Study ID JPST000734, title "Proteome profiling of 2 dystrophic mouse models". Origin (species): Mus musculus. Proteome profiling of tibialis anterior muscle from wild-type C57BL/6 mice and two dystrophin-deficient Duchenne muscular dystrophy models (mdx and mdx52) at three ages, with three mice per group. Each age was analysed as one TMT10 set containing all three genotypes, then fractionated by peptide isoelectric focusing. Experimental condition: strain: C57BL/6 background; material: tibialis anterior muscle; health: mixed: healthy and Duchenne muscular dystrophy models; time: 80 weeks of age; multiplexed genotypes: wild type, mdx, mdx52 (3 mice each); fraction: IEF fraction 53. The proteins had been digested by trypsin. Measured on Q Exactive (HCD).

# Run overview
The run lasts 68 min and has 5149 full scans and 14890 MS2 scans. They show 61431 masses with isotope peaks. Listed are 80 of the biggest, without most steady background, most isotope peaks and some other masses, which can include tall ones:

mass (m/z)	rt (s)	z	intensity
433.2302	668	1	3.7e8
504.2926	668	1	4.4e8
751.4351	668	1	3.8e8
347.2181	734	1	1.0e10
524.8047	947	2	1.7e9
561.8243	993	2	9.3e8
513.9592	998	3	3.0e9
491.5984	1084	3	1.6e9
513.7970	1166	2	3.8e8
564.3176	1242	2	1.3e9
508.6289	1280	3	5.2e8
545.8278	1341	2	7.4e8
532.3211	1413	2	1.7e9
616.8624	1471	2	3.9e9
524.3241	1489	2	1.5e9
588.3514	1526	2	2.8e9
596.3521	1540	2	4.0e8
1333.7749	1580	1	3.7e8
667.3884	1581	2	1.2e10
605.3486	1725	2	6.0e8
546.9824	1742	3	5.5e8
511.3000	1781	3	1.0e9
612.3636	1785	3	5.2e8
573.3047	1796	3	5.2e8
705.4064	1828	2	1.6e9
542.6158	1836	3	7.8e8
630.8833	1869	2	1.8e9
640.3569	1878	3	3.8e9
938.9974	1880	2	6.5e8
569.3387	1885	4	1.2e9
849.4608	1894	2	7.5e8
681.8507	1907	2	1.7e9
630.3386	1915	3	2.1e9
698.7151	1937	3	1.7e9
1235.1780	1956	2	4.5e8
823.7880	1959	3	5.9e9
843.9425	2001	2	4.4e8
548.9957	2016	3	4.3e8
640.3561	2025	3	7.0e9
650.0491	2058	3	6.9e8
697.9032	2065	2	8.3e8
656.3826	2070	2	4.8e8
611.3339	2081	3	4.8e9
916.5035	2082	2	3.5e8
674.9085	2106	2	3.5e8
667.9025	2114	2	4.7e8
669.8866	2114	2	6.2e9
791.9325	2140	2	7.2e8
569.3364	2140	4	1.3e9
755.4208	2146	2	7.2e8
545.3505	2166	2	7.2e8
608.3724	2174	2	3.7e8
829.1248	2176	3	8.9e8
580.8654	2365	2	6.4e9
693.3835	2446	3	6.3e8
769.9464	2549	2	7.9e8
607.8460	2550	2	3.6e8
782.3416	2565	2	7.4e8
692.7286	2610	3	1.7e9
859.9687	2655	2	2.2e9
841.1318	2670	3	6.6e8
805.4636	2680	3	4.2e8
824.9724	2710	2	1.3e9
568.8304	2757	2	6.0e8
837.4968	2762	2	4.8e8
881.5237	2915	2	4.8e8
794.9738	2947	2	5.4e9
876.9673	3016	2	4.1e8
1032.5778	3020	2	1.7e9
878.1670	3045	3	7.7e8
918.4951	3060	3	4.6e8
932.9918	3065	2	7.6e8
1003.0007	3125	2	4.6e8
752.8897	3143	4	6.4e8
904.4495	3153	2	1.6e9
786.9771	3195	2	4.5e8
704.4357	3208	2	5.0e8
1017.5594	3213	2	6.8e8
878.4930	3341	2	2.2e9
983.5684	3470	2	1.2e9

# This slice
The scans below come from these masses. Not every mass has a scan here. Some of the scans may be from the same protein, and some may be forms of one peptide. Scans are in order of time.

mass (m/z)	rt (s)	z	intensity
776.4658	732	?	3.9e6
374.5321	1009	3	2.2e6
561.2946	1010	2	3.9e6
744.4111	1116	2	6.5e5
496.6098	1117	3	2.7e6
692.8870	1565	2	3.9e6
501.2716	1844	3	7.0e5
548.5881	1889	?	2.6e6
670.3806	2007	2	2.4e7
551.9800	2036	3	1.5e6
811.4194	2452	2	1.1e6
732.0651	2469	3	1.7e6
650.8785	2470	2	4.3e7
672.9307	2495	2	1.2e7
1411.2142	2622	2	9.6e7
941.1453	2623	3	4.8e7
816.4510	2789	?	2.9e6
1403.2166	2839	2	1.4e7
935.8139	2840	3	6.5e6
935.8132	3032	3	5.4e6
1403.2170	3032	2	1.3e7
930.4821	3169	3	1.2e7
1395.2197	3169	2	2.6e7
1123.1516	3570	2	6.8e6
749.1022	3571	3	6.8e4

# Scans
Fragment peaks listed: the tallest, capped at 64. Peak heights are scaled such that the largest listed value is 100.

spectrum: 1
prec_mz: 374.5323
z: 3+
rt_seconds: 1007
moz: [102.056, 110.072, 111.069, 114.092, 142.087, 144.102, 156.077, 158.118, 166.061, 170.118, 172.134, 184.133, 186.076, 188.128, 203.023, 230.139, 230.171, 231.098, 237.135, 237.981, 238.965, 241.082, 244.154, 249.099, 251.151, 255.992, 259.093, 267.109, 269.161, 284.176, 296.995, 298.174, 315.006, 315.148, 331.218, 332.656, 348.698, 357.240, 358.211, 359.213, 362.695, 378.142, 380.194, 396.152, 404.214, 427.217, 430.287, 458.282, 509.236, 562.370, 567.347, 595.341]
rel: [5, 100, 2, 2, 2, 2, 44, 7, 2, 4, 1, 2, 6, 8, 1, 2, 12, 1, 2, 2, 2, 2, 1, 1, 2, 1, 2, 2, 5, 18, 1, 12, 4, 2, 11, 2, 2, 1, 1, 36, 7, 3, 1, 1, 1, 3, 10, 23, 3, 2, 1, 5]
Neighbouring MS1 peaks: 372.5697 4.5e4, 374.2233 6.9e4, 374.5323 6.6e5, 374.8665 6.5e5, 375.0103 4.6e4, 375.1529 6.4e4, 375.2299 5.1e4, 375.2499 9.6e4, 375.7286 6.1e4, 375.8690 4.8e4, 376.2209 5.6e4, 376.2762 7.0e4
Labelled peaks:
y1 156.077
y2 269.161
y5(2+) 332.656
b1 359.213
b2 458.282
b3 595.341
b3(2+) 298.174
b4(2+) 362.695
b5(2+) 427.217
y2-H2O 251.151
y3-H2O 380.194
y4-H2O 509.236
a1 331.218
a2 430.287
a3 567.347
internal EE-CO 231.098
internal VH 237.135
internal EE-H2O 241.082
internal HE-H2O 249.099
internal EE 259.093
internal HE 267.109
internal HEE-H2O 378.142
internal HEE 396.152
E immonium 102.056
H immonium 110.072
tag ion 230.171
Best candidate: [TMT6plex]-EVHEELH
Probability: 0.98
Source protein: Titin (Ttn, A2ASS6)

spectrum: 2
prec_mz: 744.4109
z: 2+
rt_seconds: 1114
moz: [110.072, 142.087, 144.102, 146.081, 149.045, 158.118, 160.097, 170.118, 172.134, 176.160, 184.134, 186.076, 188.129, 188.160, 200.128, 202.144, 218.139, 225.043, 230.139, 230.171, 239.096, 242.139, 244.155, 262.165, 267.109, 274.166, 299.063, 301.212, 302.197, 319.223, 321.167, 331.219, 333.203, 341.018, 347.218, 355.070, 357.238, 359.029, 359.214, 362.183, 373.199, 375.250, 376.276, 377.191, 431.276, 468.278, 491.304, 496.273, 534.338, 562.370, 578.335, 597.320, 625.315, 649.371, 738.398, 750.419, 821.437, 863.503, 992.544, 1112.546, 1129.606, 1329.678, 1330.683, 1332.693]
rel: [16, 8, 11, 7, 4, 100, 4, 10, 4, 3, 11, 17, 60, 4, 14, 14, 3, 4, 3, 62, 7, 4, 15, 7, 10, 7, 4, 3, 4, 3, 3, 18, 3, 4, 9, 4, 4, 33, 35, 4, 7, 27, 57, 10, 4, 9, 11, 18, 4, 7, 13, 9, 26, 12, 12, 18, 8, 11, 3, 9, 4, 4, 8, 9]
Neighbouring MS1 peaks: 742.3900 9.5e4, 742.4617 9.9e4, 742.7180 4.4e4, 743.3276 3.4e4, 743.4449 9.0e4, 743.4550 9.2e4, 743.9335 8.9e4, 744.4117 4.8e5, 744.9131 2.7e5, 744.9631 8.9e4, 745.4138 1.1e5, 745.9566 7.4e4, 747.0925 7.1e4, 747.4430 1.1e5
Labelled peaks:
y1 376.276
y2 491.304
y3 578.335
y4 649.371
y5 750.419
y6 863.503
y7 992.544
y8 1129.606
b1 359.214
b2 496.273
b3 625.315
b4 738.398
b8 1112.546
b5-H2O 821.437
a1 331.219
a2 468.278
a3 597.320
H immonium 110.072
tag ion 230.171
Best candidate: [TMT6plex]-EHELTASDK[TMT6plex]
Probability: 0.99
Source protein: Titin (Ttn, A2ASS6)

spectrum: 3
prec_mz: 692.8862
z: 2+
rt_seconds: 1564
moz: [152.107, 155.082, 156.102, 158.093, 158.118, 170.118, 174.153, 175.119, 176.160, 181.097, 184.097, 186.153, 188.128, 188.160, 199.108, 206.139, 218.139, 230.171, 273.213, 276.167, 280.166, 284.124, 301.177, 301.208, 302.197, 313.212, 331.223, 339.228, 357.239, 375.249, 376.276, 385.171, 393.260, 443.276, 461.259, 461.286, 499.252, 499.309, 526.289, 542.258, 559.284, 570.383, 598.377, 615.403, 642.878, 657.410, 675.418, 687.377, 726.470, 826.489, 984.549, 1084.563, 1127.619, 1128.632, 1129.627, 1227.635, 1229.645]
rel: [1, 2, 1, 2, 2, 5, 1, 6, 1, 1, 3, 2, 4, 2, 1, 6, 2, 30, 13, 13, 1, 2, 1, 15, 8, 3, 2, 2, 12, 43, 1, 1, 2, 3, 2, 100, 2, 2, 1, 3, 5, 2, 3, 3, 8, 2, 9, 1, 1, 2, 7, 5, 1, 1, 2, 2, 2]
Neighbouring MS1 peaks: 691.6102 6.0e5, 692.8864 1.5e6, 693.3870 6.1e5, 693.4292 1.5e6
Labelled peaks:
y1 175.119
y2 276.167
y5 559.284
y9 1084.563
b1 301.208
b3 499.309
b4 598.377
b5 826.489
y1-NH3 158.093
y5-NH3 542.258
a1 273.213
a4 570.383
tag ion 230.171
Best candidate: [TMT6plex]-APTVK[Succinyl]PGETR
Probability: 0.90
Source protein: Titin (Ttn, A2ASS6)

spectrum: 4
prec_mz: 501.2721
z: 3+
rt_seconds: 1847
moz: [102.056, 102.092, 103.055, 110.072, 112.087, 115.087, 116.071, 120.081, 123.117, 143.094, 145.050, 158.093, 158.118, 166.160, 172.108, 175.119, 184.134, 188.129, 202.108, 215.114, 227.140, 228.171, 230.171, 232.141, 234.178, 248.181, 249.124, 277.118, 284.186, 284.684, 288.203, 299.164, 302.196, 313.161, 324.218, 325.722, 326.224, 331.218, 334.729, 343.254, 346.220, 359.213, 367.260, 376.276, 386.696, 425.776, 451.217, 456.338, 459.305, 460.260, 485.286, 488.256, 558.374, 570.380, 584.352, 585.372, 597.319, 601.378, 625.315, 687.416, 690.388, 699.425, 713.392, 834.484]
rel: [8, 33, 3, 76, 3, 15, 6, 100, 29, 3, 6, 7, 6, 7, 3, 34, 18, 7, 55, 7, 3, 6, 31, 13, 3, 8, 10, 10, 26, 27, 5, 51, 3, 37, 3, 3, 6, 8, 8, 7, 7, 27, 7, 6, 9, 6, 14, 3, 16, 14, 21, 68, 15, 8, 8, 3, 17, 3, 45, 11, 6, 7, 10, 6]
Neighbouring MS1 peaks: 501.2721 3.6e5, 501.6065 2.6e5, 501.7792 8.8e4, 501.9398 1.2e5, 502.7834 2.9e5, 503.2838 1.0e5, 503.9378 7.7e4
Labelled peaks:
y1 175.119
y2 232.141
b1 359.213
b2 488.256
b3 625.315
b3(2+) 313.161
b4(2+) 386.696
b5(2+) 451.217
y1-NH3 158.093
y2-NH3 215.114
a1 331.218
a2 460.260
a3 597.319
internal FE-CO 249.124
internal FE 277.118
E immonium 102.056
H immonium 110.072
R-NH3 immonium 112.087
F immonium 120.081
tag ion 230.171
Best candidate: [TMT6plex]-EEHFEVLRGR as its M+1 isotope
Probability: 0.90
Source protein: Titin (Ttn, A2ASS6)

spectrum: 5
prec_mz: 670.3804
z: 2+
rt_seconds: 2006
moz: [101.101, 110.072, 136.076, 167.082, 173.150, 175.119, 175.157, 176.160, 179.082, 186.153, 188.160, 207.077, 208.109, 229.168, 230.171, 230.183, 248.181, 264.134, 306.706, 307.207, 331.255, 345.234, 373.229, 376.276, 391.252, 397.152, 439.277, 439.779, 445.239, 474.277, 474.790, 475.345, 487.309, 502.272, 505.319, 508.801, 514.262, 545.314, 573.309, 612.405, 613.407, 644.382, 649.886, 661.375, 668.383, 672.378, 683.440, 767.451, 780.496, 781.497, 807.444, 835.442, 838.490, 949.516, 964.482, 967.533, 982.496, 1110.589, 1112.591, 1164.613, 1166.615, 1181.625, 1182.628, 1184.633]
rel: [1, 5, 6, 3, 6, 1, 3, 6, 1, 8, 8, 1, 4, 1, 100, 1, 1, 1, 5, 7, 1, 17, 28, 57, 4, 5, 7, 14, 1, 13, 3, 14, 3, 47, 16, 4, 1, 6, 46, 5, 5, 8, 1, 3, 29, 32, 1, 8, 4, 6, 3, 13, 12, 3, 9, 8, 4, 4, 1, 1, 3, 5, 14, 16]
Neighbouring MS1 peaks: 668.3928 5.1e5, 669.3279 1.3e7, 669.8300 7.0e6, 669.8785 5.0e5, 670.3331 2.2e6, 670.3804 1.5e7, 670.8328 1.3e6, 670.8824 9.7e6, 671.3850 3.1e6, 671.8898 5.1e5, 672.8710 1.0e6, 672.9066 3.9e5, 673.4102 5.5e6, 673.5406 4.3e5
Labelled peaks:
y1 376.276
y2 505.319
y3 668.383
y4 767.451
y5 838.490
y6 967.533
b1 373.229
b2 502.272
b3 573.309
b4 672.378
b5 835.442
b6 964.482
y2-H2O 487.309
y6-H2O 949.516
a1 345.234
a2 474.277
a3 545.314
a4 644.382
a5 807.444
precursor-H2O(2+) 661.375
Y immonium 136.076
tag ion 230.171
Best candidate: [TMT6plex]-E[Methyl]EAVYEK[TMT6plex]
Probability: 0.90
Source protein: Titin (Ttn, A2ASS6)

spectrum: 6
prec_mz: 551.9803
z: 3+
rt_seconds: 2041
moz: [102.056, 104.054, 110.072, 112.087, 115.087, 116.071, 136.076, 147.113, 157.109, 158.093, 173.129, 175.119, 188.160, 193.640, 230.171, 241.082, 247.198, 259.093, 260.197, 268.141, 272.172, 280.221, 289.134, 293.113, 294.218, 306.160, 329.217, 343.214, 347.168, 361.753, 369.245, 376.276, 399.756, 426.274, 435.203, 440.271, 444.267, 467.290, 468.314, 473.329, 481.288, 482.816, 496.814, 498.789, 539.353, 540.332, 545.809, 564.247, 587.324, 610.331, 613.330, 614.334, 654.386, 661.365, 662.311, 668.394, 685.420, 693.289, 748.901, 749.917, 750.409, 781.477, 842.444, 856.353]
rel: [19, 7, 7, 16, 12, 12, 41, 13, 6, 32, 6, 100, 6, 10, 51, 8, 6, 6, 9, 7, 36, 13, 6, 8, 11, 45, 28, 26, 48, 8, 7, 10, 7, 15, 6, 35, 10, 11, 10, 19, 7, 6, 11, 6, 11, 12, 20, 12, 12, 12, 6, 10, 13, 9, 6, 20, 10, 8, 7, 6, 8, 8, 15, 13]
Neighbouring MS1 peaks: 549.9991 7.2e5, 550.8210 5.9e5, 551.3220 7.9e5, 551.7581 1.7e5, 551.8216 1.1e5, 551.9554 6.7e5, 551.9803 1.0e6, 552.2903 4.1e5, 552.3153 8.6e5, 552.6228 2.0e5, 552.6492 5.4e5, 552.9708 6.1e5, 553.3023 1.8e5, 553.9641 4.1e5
Labelled peaks:
y1 175.119
y3 347.168
y6 662.311
b1(2+) 294.218
b3(2+) 440.271
b4(2+) 496.814
b5(2+) 540.332
b7(2+) 654.386
y1-H2O 157.109
y1-NH3 158.093
E immonium 102.056
R-NH3 immonium 112.087
Y immonium 136.076
tag ion 230.171
Best candidate: [TMT6plex]-K[TMT6plex]YEISIDGDR
Probability: 0.98
Source protein: Titin (Ttn, A2ASS6)

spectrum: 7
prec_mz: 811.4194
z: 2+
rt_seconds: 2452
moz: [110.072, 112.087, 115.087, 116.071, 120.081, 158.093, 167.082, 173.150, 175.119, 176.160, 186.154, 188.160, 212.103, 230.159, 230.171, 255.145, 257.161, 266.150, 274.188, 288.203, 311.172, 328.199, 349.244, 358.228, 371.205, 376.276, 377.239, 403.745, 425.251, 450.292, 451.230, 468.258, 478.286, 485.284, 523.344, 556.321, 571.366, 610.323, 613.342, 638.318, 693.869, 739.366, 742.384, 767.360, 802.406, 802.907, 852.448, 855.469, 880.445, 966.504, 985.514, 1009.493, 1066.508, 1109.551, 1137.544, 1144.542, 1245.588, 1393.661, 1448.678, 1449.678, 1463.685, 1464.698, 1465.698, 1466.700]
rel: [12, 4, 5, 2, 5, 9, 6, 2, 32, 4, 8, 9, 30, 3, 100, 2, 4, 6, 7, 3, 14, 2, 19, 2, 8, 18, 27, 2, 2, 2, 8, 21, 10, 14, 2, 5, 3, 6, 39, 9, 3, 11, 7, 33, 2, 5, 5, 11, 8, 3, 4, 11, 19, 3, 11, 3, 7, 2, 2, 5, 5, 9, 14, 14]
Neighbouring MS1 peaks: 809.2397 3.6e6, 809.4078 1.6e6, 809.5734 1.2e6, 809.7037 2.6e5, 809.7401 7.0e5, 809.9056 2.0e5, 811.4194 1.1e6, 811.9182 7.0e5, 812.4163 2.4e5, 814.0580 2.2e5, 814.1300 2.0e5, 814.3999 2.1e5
Labelled peaks:
y1 175.119
y2 274.188
y4 485.284
y5 556.321
y6 613.342
y7 742.384
y8 855.469
y10 1144.542
y11 1245.588
b1 377.239
b2 478.286
b3 638.318
b4 767.360
b5 880.445
b6 1009.493
b7 1066.508
b8 1137.544
y1-NH3 158.093
y2-NH3 257.161
y3-NH3 371.205
y4-NH3 468.258
y9-H2O 966.504
a1 349.244
a2 450.292
a3 610.323
a4 739.366
a5 852.448
a8 1109.551
precursor-H2O(2+) 802.406
precursor-NH3(2+) 802.907
internal PN 212.103
internal PNV 311.172
R-NH3 immonium 112.087
F immonium 120.081
tag ion 230.171
Best candidate: [TMT6plex]-FTC[Carbamidomethyl]EIQ[Deamidated]GAPNVR
Probability: 0.99
Source protein: Titin (Ttn, A2ASS6)

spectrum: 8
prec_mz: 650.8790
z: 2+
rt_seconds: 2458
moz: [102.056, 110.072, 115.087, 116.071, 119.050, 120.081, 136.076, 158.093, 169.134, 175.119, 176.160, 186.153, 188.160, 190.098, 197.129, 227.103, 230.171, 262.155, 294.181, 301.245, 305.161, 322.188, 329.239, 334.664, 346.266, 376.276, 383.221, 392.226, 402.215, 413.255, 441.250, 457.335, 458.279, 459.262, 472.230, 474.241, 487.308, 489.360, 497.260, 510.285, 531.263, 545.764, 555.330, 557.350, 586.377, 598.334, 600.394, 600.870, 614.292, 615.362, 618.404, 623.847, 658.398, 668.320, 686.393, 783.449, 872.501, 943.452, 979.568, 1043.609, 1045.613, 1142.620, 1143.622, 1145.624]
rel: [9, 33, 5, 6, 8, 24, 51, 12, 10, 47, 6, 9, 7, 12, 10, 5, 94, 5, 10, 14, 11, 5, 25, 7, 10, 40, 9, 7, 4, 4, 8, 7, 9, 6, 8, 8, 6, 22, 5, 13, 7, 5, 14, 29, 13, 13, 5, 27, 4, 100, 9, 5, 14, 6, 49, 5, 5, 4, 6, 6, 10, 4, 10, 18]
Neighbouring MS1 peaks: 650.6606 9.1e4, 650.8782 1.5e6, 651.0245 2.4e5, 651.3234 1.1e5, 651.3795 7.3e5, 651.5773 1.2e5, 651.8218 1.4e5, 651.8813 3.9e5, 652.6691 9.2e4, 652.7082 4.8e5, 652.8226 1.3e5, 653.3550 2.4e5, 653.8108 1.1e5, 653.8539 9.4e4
Labelled peaks:
y1 175.119
y2 322.188
y5 615.362
b1 329.239
b2 557.350
b3 686.393
b4 783.449
b4(2+) 392.226
b6 979.568
y1-NH3 158.093
y2-NH3 305.161
y5-NH3 598.334
b4-H2O(2+) 383.221
a1 301.245
a3 658.398
internal PPV 294.181
internal PPVF 441.250
E immonium 102.056
F immonium 120.081
tag ion 230.171
Best candidate: [TMT6plex]-VK[Succinyl]EPPVFR
Probability: 0.90
Source protein: Titin (Ttn, A2ASS6)

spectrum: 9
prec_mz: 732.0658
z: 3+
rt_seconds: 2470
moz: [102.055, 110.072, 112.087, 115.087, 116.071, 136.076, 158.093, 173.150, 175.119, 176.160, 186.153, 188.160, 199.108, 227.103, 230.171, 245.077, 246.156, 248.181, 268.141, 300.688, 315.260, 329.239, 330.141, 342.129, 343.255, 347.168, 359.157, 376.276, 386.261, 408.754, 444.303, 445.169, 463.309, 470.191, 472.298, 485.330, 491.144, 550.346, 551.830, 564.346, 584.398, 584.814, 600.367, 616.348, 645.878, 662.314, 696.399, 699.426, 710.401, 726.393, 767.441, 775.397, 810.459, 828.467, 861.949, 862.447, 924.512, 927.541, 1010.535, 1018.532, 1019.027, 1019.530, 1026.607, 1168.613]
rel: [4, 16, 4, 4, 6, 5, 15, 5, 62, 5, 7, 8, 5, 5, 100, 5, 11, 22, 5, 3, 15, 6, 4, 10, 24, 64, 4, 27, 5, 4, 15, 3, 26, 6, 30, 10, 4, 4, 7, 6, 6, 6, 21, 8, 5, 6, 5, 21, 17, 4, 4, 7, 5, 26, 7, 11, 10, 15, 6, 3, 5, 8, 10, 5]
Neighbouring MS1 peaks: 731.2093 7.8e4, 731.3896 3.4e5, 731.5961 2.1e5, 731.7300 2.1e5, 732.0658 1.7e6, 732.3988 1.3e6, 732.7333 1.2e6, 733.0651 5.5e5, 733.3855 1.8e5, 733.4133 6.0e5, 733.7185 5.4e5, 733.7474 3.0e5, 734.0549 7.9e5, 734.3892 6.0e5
Relative to scan 6, this peptide measures about 540.26 Da heavier. Shared peaks include that scan's y1, y3 and y6. Shifted by that mass, divided by the ion's charge: that scan's b1(2+) to 564.346 (b6(2+) here), b3(2+) to 710.401 (b8(2+) here), b5(2+) to 810.459 (b10(2+) here), b7(2+) to 924.512 (b12(2+) here).
Labelled peaks:
y1 175.119
y3 347.168
y6 662.314
y7 775.397
y13(2+) 861.949
b1 343.255
b2 472.298
b6(2+) 564.346
b7(2+) 645.878
b8(2+) 710.401
b10(2+) 810.459
b12(2+) 924.512
b14(2+) 1010.535
y1-NH3 158.093
y3-NH3 330.141
y4-NH3 445.169
a1 315.260
a2 444.303
precursor-NH3(3+) 726.393
E immonium 102.055
R-NH3 immonium 112.087
Y immonium 136.076
tag ion 230.171
y13(2+) isotope 862.447
Best candidate: [TMT6plex]-LEPSNK[TMT6plex]YEISIDGDR
Probability: 0.99
Source protein: Titin (Ttn, A2ASS6)

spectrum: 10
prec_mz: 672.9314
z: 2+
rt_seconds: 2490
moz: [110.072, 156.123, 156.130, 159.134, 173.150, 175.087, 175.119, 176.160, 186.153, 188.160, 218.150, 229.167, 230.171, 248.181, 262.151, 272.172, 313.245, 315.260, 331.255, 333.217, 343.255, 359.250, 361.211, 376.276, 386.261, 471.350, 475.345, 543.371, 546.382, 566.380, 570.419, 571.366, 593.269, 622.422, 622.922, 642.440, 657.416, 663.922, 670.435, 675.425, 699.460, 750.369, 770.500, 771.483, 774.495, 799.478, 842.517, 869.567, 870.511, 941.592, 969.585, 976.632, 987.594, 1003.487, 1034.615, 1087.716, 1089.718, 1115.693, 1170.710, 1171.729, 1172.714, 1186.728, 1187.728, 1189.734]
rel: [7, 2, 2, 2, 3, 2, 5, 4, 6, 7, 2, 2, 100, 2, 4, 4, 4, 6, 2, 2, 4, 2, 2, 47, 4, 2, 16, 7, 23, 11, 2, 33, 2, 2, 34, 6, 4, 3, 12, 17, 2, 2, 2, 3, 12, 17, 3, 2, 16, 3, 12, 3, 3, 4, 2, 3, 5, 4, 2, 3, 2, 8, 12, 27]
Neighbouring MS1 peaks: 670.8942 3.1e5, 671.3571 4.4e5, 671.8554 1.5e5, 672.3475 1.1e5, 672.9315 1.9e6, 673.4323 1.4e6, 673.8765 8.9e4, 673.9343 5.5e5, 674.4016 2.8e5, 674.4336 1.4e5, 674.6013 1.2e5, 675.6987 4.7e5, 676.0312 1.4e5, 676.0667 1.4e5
Labelled peaks:
y1 376.276
y2 475.345
y3 546.382
y4 675.425
y5 774.495
b1 343.255
b2 571.366
b3 670.435
b4 799.478
b5 870.511
b6 969.585
y1-NH3 359.250
y4-H2O 657.416
a1 315.260
a2 543.371
a3 642.440
a4 771.483
a5 842.517
a6 941.592
precursor-H2O(2+) 663.922
tag ion 230.171
Best candidate: [TMT6plex]-LK[Succinyl]VEAVK[TMT6plex]
Probability: 0.90
Source protein: Titin (Ttn, A2ASS6)

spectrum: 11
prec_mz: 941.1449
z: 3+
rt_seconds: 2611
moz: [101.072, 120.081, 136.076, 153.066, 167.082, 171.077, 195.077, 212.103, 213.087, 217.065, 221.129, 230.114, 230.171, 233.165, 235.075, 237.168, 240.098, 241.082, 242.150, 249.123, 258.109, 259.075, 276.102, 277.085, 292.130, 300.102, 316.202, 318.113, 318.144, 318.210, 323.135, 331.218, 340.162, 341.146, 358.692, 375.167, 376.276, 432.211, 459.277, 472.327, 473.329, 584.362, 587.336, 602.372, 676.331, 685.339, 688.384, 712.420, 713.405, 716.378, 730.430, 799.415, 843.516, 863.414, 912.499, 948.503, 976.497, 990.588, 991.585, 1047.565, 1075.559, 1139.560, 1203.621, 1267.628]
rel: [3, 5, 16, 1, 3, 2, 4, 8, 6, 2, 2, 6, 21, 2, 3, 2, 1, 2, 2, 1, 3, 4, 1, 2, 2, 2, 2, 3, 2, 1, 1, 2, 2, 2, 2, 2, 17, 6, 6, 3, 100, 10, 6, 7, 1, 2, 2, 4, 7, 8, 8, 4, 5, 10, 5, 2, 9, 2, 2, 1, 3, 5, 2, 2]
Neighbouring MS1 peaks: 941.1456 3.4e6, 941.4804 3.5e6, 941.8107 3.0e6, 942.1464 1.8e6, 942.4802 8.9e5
Labelled peaks:
y1 376.276
y2 473.329
y2(2+) 237.168
y3 602.372
y4 730.430
y5 843.516
y6 990.588
b1 331.218
b2 459.277
b3 587.336
b4 716.378
b5 863.414
b6 976.497
b7 1139.560
b8 1267.628
y3-H2O 584.362
y4-H2O 712.420
y4-NH3 713.405
b5-CH4SO 799.415
b6-CH4SO 912.499
b7-CH4SO 1075.559
b8-CH4SO 1203.621
a4 688.384
a6 948.503
internal QT-H2O 212.103
internal M[Oxidation]S-H2O 217.065
internal TF-CO 221.129
internal QT 230.114
internal M[Oxidation]S 235.075
internal QE-H2O 240.098
internal IQ 242.150
internal TF 249.123
internal QE 258.109
internal EM[Oxidation]-H2O 259.075
internal QM[Oxidation] 276.102
internal EM[Oxidation] 277.085
internal YQ 292.130
Q immonium 101.072
F immonium 120.081
Y immonium 136.076
tag ion 230.171
y6 isotope 991.585
Best candidate: [TMT6plex]-TQQEM[Oxidation]LYQTQM[Oxidation]STFIQEPK[TMT6plex]
Probability: 0.99
Source protein: Titin (Ttn, A2ASS6)

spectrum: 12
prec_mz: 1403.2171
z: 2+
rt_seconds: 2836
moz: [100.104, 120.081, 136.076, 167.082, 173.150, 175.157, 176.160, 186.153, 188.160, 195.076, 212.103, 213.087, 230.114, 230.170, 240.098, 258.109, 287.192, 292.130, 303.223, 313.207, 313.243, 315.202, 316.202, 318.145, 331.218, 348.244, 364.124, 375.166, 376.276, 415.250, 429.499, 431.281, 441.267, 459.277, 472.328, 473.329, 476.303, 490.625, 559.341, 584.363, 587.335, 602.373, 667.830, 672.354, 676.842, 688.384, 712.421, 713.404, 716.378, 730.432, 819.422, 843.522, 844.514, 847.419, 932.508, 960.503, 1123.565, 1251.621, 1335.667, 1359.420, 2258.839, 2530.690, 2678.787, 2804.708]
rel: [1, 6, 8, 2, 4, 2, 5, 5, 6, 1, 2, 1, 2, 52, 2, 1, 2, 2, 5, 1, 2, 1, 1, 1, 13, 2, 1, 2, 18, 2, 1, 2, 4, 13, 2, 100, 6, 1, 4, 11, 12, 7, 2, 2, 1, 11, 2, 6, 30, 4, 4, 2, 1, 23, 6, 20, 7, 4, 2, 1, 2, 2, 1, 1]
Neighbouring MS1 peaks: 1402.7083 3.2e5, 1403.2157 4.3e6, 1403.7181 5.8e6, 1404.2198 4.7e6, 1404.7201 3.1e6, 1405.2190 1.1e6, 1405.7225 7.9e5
Relative to scan 11, this peptide measures about 15.99 Da lighter. Recurring here: scan 11's b2, b3, b4, y1, y2, y3, y4 and y5. Shifted by that mass: that scan's b5 to 847.419, b6 to 960.503, b7 to 1123.565, b8 to 1251.621.
Labelled peaks:
y1 376.276
y2 473.329
y3 602.373
y4 730.432
y5 843.522
b1 331.218
b2 459.277
b3 587.335
b4 716.378
b5 847.419
b6 960.503
b7 1123.565
b8 1251.621
y3-H2O 584.363
y4-H2O 712.421
y4-NH3 713.404
b2-H2O 441.267
a1 303.223
a2 431.281
a3 559.341
a4 688.384
a5 819.422
a6 932.508
internal QT-H2O 212.103
internal QT 230.114
internal QE-H2O 240.098
internal QE 258.109
internal YQ 292.130
F immonium 120.081
Y immonium 136.076
tag ion 230.170
Best candidate: [TMT6plex]-TQQEMLYQTQM[Oxidation]STFIQEPK[TMT6plex]
Probability: 0.99
Source protein: Titin (Ttn, A2ASS6)

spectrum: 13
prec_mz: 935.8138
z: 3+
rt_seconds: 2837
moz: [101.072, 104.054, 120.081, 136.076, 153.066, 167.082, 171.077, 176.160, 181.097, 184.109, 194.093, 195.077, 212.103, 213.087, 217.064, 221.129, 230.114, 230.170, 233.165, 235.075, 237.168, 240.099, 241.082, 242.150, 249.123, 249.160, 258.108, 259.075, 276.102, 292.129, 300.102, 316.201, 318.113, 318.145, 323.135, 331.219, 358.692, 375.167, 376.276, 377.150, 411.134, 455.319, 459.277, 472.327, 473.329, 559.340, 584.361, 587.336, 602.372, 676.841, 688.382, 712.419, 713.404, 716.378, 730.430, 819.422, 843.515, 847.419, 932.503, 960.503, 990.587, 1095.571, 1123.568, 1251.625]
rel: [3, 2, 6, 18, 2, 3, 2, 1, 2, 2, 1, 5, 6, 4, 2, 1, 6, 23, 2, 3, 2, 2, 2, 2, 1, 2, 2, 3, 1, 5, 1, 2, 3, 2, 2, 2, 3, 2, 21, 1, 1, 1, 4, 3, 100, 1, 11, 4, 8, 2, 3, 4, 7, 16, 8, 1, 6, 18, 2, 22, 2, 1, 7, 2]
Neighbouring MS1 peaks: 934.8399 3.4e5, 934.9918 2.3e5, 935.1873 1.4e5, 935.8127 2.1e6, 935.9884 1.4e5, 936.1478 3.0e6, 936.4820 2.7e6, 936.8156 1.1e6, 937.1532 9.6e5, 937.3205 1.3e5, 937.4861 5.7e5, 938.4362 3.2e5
The same neutral mass as scan 12, at another charge and at about the same time. Shared peaks include scan 12's b6, b7, b8, y1, y2, y3, y4 and y5.
Labelled peaks:
y1 376.276
y2 473.329
y2(2+) 237.168
y3 602.372
y4 730.430
y5 843.515
y6 990.587
b1 331.219
b2 459.277
b3 587.336
b4 716.378
b5 847.419
b6 960.503
b7 1123.568
b8 1251.625
y2-H2O 455.319
y3-H2O 584.361
y4-H2O 712.419
y4-NH3 713.404
a3 559.340
a4 688.382
a5 819.422
a6 932.503
a7 1095.571
internal QT-H2O 212.103
internal M[Oxidation]S-H2O 217.064
internal TF-CO 221.129
internal QT 230.114
internal M[Oxidation]S 235.075
internal QE-H2O 240.099
internal IQ 242.150
internal TF 249.123
internal QE 258.108
internal QM[Oxidation] 276.102
internal YQ 292.129
internal TQM[Oxidation] 377.150
Q immonium 101.072
M immonium 104.054
F immonium 120.081
Y immonium 136.076
tag ion 230.170
Best candidate: [TMT6plex]-TQQEMLYQTQM[Oxidation]STFIQEPK[TMT6plex]
Probability: 0.99
Source protein: Titin (Ttn, A2ASS6)

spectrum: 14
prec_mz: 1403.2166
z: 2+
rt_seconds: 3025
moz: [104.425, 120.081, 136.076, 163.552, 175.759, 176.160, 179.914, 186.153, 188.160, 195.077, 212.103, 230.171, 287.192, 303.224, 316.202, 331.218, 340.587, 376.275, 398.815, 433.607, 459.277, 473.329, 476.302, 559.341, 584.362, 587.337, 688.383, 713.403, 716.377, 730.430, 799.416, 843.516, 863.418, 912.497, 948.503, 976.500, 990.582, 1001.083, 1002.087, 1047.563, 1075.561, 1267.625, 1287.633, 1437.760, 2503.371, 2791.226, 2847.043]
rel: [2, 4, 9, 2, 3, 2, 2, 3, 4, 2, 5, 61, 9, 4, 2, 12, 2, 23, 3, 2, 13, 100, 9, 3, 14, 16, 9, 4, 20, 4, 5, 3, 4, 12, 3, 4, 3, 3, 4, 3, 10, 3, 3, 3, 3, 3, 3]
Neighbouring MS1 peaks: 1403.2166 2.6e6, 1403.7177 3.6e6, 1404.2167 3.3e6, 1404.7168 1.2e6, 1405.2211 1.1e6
The same neutral mass as scan 13, at another charge, but 3 min later. A modification may sit on another residue here, which would move the fragments between the two sites. The peaks in common include scan 13's b2, b3, b4, y1, y2, y4, y5 and y6.
Labelled peaks:
y1 376.275
y2 473.329
y4 730.430
y5 843.516
y6 990.582
y10 1437.760
b1 331.218
b2 459.277
b3 587.337
b4 716.377
b5 863.418
b6 976.500
b8 1267.625
y3-H2O 584.362
y4-NH3 713.403
b5-CH4SO 799.416
b6-CH4SO 912.497
b7-CH4SO 1075.561
a1 303.224
a3 559.341
a4 688.383
a6 948.503
F immonium 120.081
Y immonium 136.076
tag ion 230.171
Best candidate: [TMT6plex]-TQQEM[Oxidation]LYQTQMSTFIQEPK[TMT6plex]
Probability: 0.99
Source protein: Titin (Ttn, A2ASS6)

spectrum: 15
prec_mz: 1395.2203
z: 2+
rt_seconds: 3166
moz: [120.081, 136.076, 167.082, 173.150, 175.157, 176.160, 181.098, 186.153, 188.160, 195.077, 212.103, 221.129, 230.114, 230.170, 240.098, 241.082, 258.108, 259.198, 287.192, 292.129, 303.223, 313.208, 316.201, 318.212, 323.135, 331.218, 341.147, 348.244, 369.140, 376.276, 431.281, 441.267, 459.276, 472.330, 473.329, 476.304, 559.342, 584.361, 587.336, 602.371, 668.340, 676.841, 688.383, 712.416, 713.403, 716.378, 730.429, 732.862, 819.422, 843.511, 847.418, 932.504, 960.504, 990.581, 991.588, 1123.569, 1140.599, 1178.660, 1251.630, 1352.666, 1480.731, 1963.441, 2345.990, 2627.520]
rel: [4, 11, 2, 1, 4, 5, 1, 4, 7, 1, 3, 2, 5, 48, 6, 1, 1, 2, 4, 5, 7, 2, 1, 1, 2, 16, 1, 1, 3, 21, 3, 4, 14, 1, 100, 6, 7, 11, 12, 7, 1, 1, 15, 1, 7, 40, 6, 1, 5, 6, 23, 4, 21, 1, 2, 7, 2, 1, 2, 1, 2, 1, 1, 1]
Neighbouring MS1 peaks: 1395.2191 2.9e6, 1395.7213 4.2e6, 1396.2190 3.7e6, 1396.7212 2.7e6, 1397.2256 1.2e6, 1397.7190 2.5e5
Compared with scan 14, the neutral mass is about 15.99 Da lighter. Shared peaks include that scan's b2, b3, b4, y1, y2, y4, y5 and y6. Moved by the same mass: scan 14's b5 to 847.418, b6 to 960.504, b8 to 1251.630.
Labelled peaks:
y1 376.276
y2 473.329
y3 602.371
y4 730.429
y5 843.511
y6 990.581
y8 1178.660
b1 331.218
b2 459.276
b3 587.336
b4 716.378
b5 847.418
b6 960.504
b7 1123.569
b8 1251.630
b9 1352.666
b10 1480.731
y3-H2O 584.361
y4-H2O 712.416
y4-NH3 713.403
b2-H2O 441.267
a1 303.223
a2 431.281
a3 559.342
a4 688.383
a5 819.422
a6 932.504
internal QT-H2O 212.103
internal QT 230.114
internal QE-H2O 240.098
internal QE 258.108
internal YQ 292.129
F immonium 120.081
Y immonium 136.076
tag ion 230.170
y6 isotope 991.588
Best candidate: [TMT6plex]-TQQEMLYQTQMSTFIQEPK[TMT6plex]
Probability: 0.99
Source protein: Titin (Ttn, A2ASS6)

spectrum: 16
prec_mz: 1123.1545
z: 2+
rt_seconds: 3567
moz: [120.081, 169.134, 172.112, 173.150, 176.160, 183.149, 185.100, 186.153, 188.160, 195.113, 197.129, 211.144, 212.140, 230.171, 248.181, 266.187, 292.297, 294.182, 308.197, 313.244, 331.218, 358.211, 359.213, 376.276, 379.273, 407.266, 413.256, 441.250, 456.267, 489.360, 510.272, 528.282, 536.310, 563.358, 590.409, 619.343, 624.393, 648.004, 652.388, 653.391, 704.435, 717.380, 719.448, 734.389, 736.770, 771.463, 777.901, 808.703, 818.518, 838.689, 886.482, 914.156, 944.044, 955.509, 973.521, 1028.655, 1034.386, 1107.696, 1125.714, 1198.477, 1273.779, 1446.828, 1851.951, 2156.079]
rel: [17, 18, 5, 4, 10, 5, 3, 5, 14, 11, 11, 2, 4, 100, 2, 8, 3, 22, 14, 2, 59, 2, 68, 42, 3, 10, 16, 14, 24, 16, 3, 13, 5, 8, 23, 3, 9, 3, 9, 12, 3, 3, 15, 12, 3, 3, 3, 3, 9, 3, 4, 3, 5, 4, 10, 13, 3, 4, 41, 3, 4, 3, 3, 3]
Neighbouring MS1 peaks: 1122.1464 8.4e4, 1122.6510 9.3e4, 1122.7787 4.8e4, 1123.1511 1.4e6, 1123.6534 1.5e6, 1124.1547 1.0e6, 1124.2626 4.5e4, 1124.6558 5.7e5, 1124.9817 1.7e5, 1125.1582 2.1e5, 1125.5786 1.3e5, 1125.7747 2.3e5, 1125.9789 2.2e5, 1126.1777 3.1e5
Labelled peaks:
y1 376.276
y2 489.360
y3 590.409
y4 719.448
y5 818.518
y7 1028.655
y8 1125.714
y8(2+) 563.358
y11 1446.828
y15(2+) 944.044
b1 359.213
b2 456.267
b4 652.388
b6 886.482
b7 973.521
y8-H2O 1107.696
b7-H2O 955.509
a1 331.218
a4 624.393
internal PV-CO 169.134
internal PI-CO 183.149
internal PP 195.113
internal PV 197.129
internal PI 211.144
internal PPV 294.182
internal PPI 308.197
internal PPIV 407.266
internal PPVF 441.250
internal PPVFS 528.282
internal PPIVE 536.310
internal PIVETL 653.391
F immonium 120.081
tag ion 230.171
Best candidate: [TMT6plex]-EPPVFSSFPPIVETLK[TMT6plex]
Probability: 0.99
Source protein: Titin (Ttn, A2ASS6)

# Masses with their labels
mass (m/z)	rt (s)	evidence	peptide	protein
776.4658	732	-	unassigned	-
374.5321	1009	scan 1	[TMT6plex]-EVHEELH	Ttn
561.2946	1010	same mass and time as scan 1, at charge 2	[TMT6plex]-EVHEELH	Ttn
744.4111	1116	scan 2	[TMT6plex]-EHELTASDK[TMT6plex]	Ttn
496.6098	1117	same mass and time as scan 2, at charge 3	[TMT6plex]-EHELTASDK[TMT6plex]	Ttn
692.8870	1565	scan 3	[TMT6plex]-APTVK[Succinyl]PGETR	Ttn
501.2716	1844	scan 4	[TMT6plex]-EEHFEVLRGR as its M+1 isotope	Ttn
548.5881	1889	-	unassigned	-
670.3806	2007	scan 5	[TMT6plex]-E[Methyl]EAVYEK[TMT6plex]	Ttn
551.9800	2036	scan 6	[TMT6plex]-K[TMT6plex]YEISIDGDR	Ttn
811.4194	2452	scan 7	[TMT6plex]-FTC[Carbamidomethyl]EIQ[Deamidated]GAPNVR	Ttn
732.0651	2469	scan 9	[TMT6plex]-LEPSNK[TMT6plex]YEISIDGDR	Ttn
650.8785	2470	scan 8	[TMT6plex]-VK[Succinyl]EPPVFR	Ttn
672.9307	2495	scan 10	[TMT6plex]-LK[Succinyl]VEAVK[TMT6plex]	Ttn
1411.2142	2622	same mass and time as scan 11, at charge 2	[TMT6plex]-TQQEM[Oxidation]LYQTQM[Oxidation]STFIQEPK[TMT6plex]	Ttn
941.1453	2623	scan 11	[TMT6plex]-TQQEM[Oxidation]LYQTQM[Oxidation]STFIQEPK[TMT6plex]	Ttn
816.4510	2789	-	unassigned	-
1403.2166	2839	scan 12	[TMT6plex]-TQQEMLYQTQM[Oxidation]STFIQEPK[TMT6plex]	Ttn
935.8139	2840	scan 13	[TMT6plex]-TQQEMLYQTQM[Oxidation]STFIQEPK[TMT6plex]	Ttn
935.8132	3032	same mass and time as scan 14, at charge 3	[TMT6plex]-TQQEM[Oxidation]LYQTQMSTFIQEPK[TMT6plex]	Ttn
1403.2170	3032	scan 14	[TMT6plex]-TQQEM[Oxidation]LYQTQMSTFIQEPK[TMT6plex]	Ttn
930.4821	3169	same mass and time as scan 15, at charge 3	[TMT6plex]-TQQEMLYQTQMSTFIQEPK[TMT6plex]	Ttn
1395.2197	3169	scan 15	[TMT6plex]-TQQEMLYQTQMSTFIQEPK[TMT6plex]	Ttn
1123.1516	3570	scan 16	[TMT6plex]-EPPVFSSFPPIVETLK[TMT6plex]	Ttn
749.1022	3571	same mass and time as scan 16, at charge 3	[TMT6plex]-EPPVFSSFPPIVETLK[TMT6plex]	Ttn

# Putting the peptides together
- Scans 1, 2, 3, 4, 5, 6, 7, 8, 9, 10, 11, 12, 13, 14, 15 and 16: 12 peptides of Titin (Ttn, A2ASS6). These scans cover residues 862-871, 916-925, 1185-1203, 2708-2714, 4363-4374, 6349-6357, 6403-6418, 8283-8290, 9585-9599, 9947-9953 and 10042-10048 of its 35213 residues.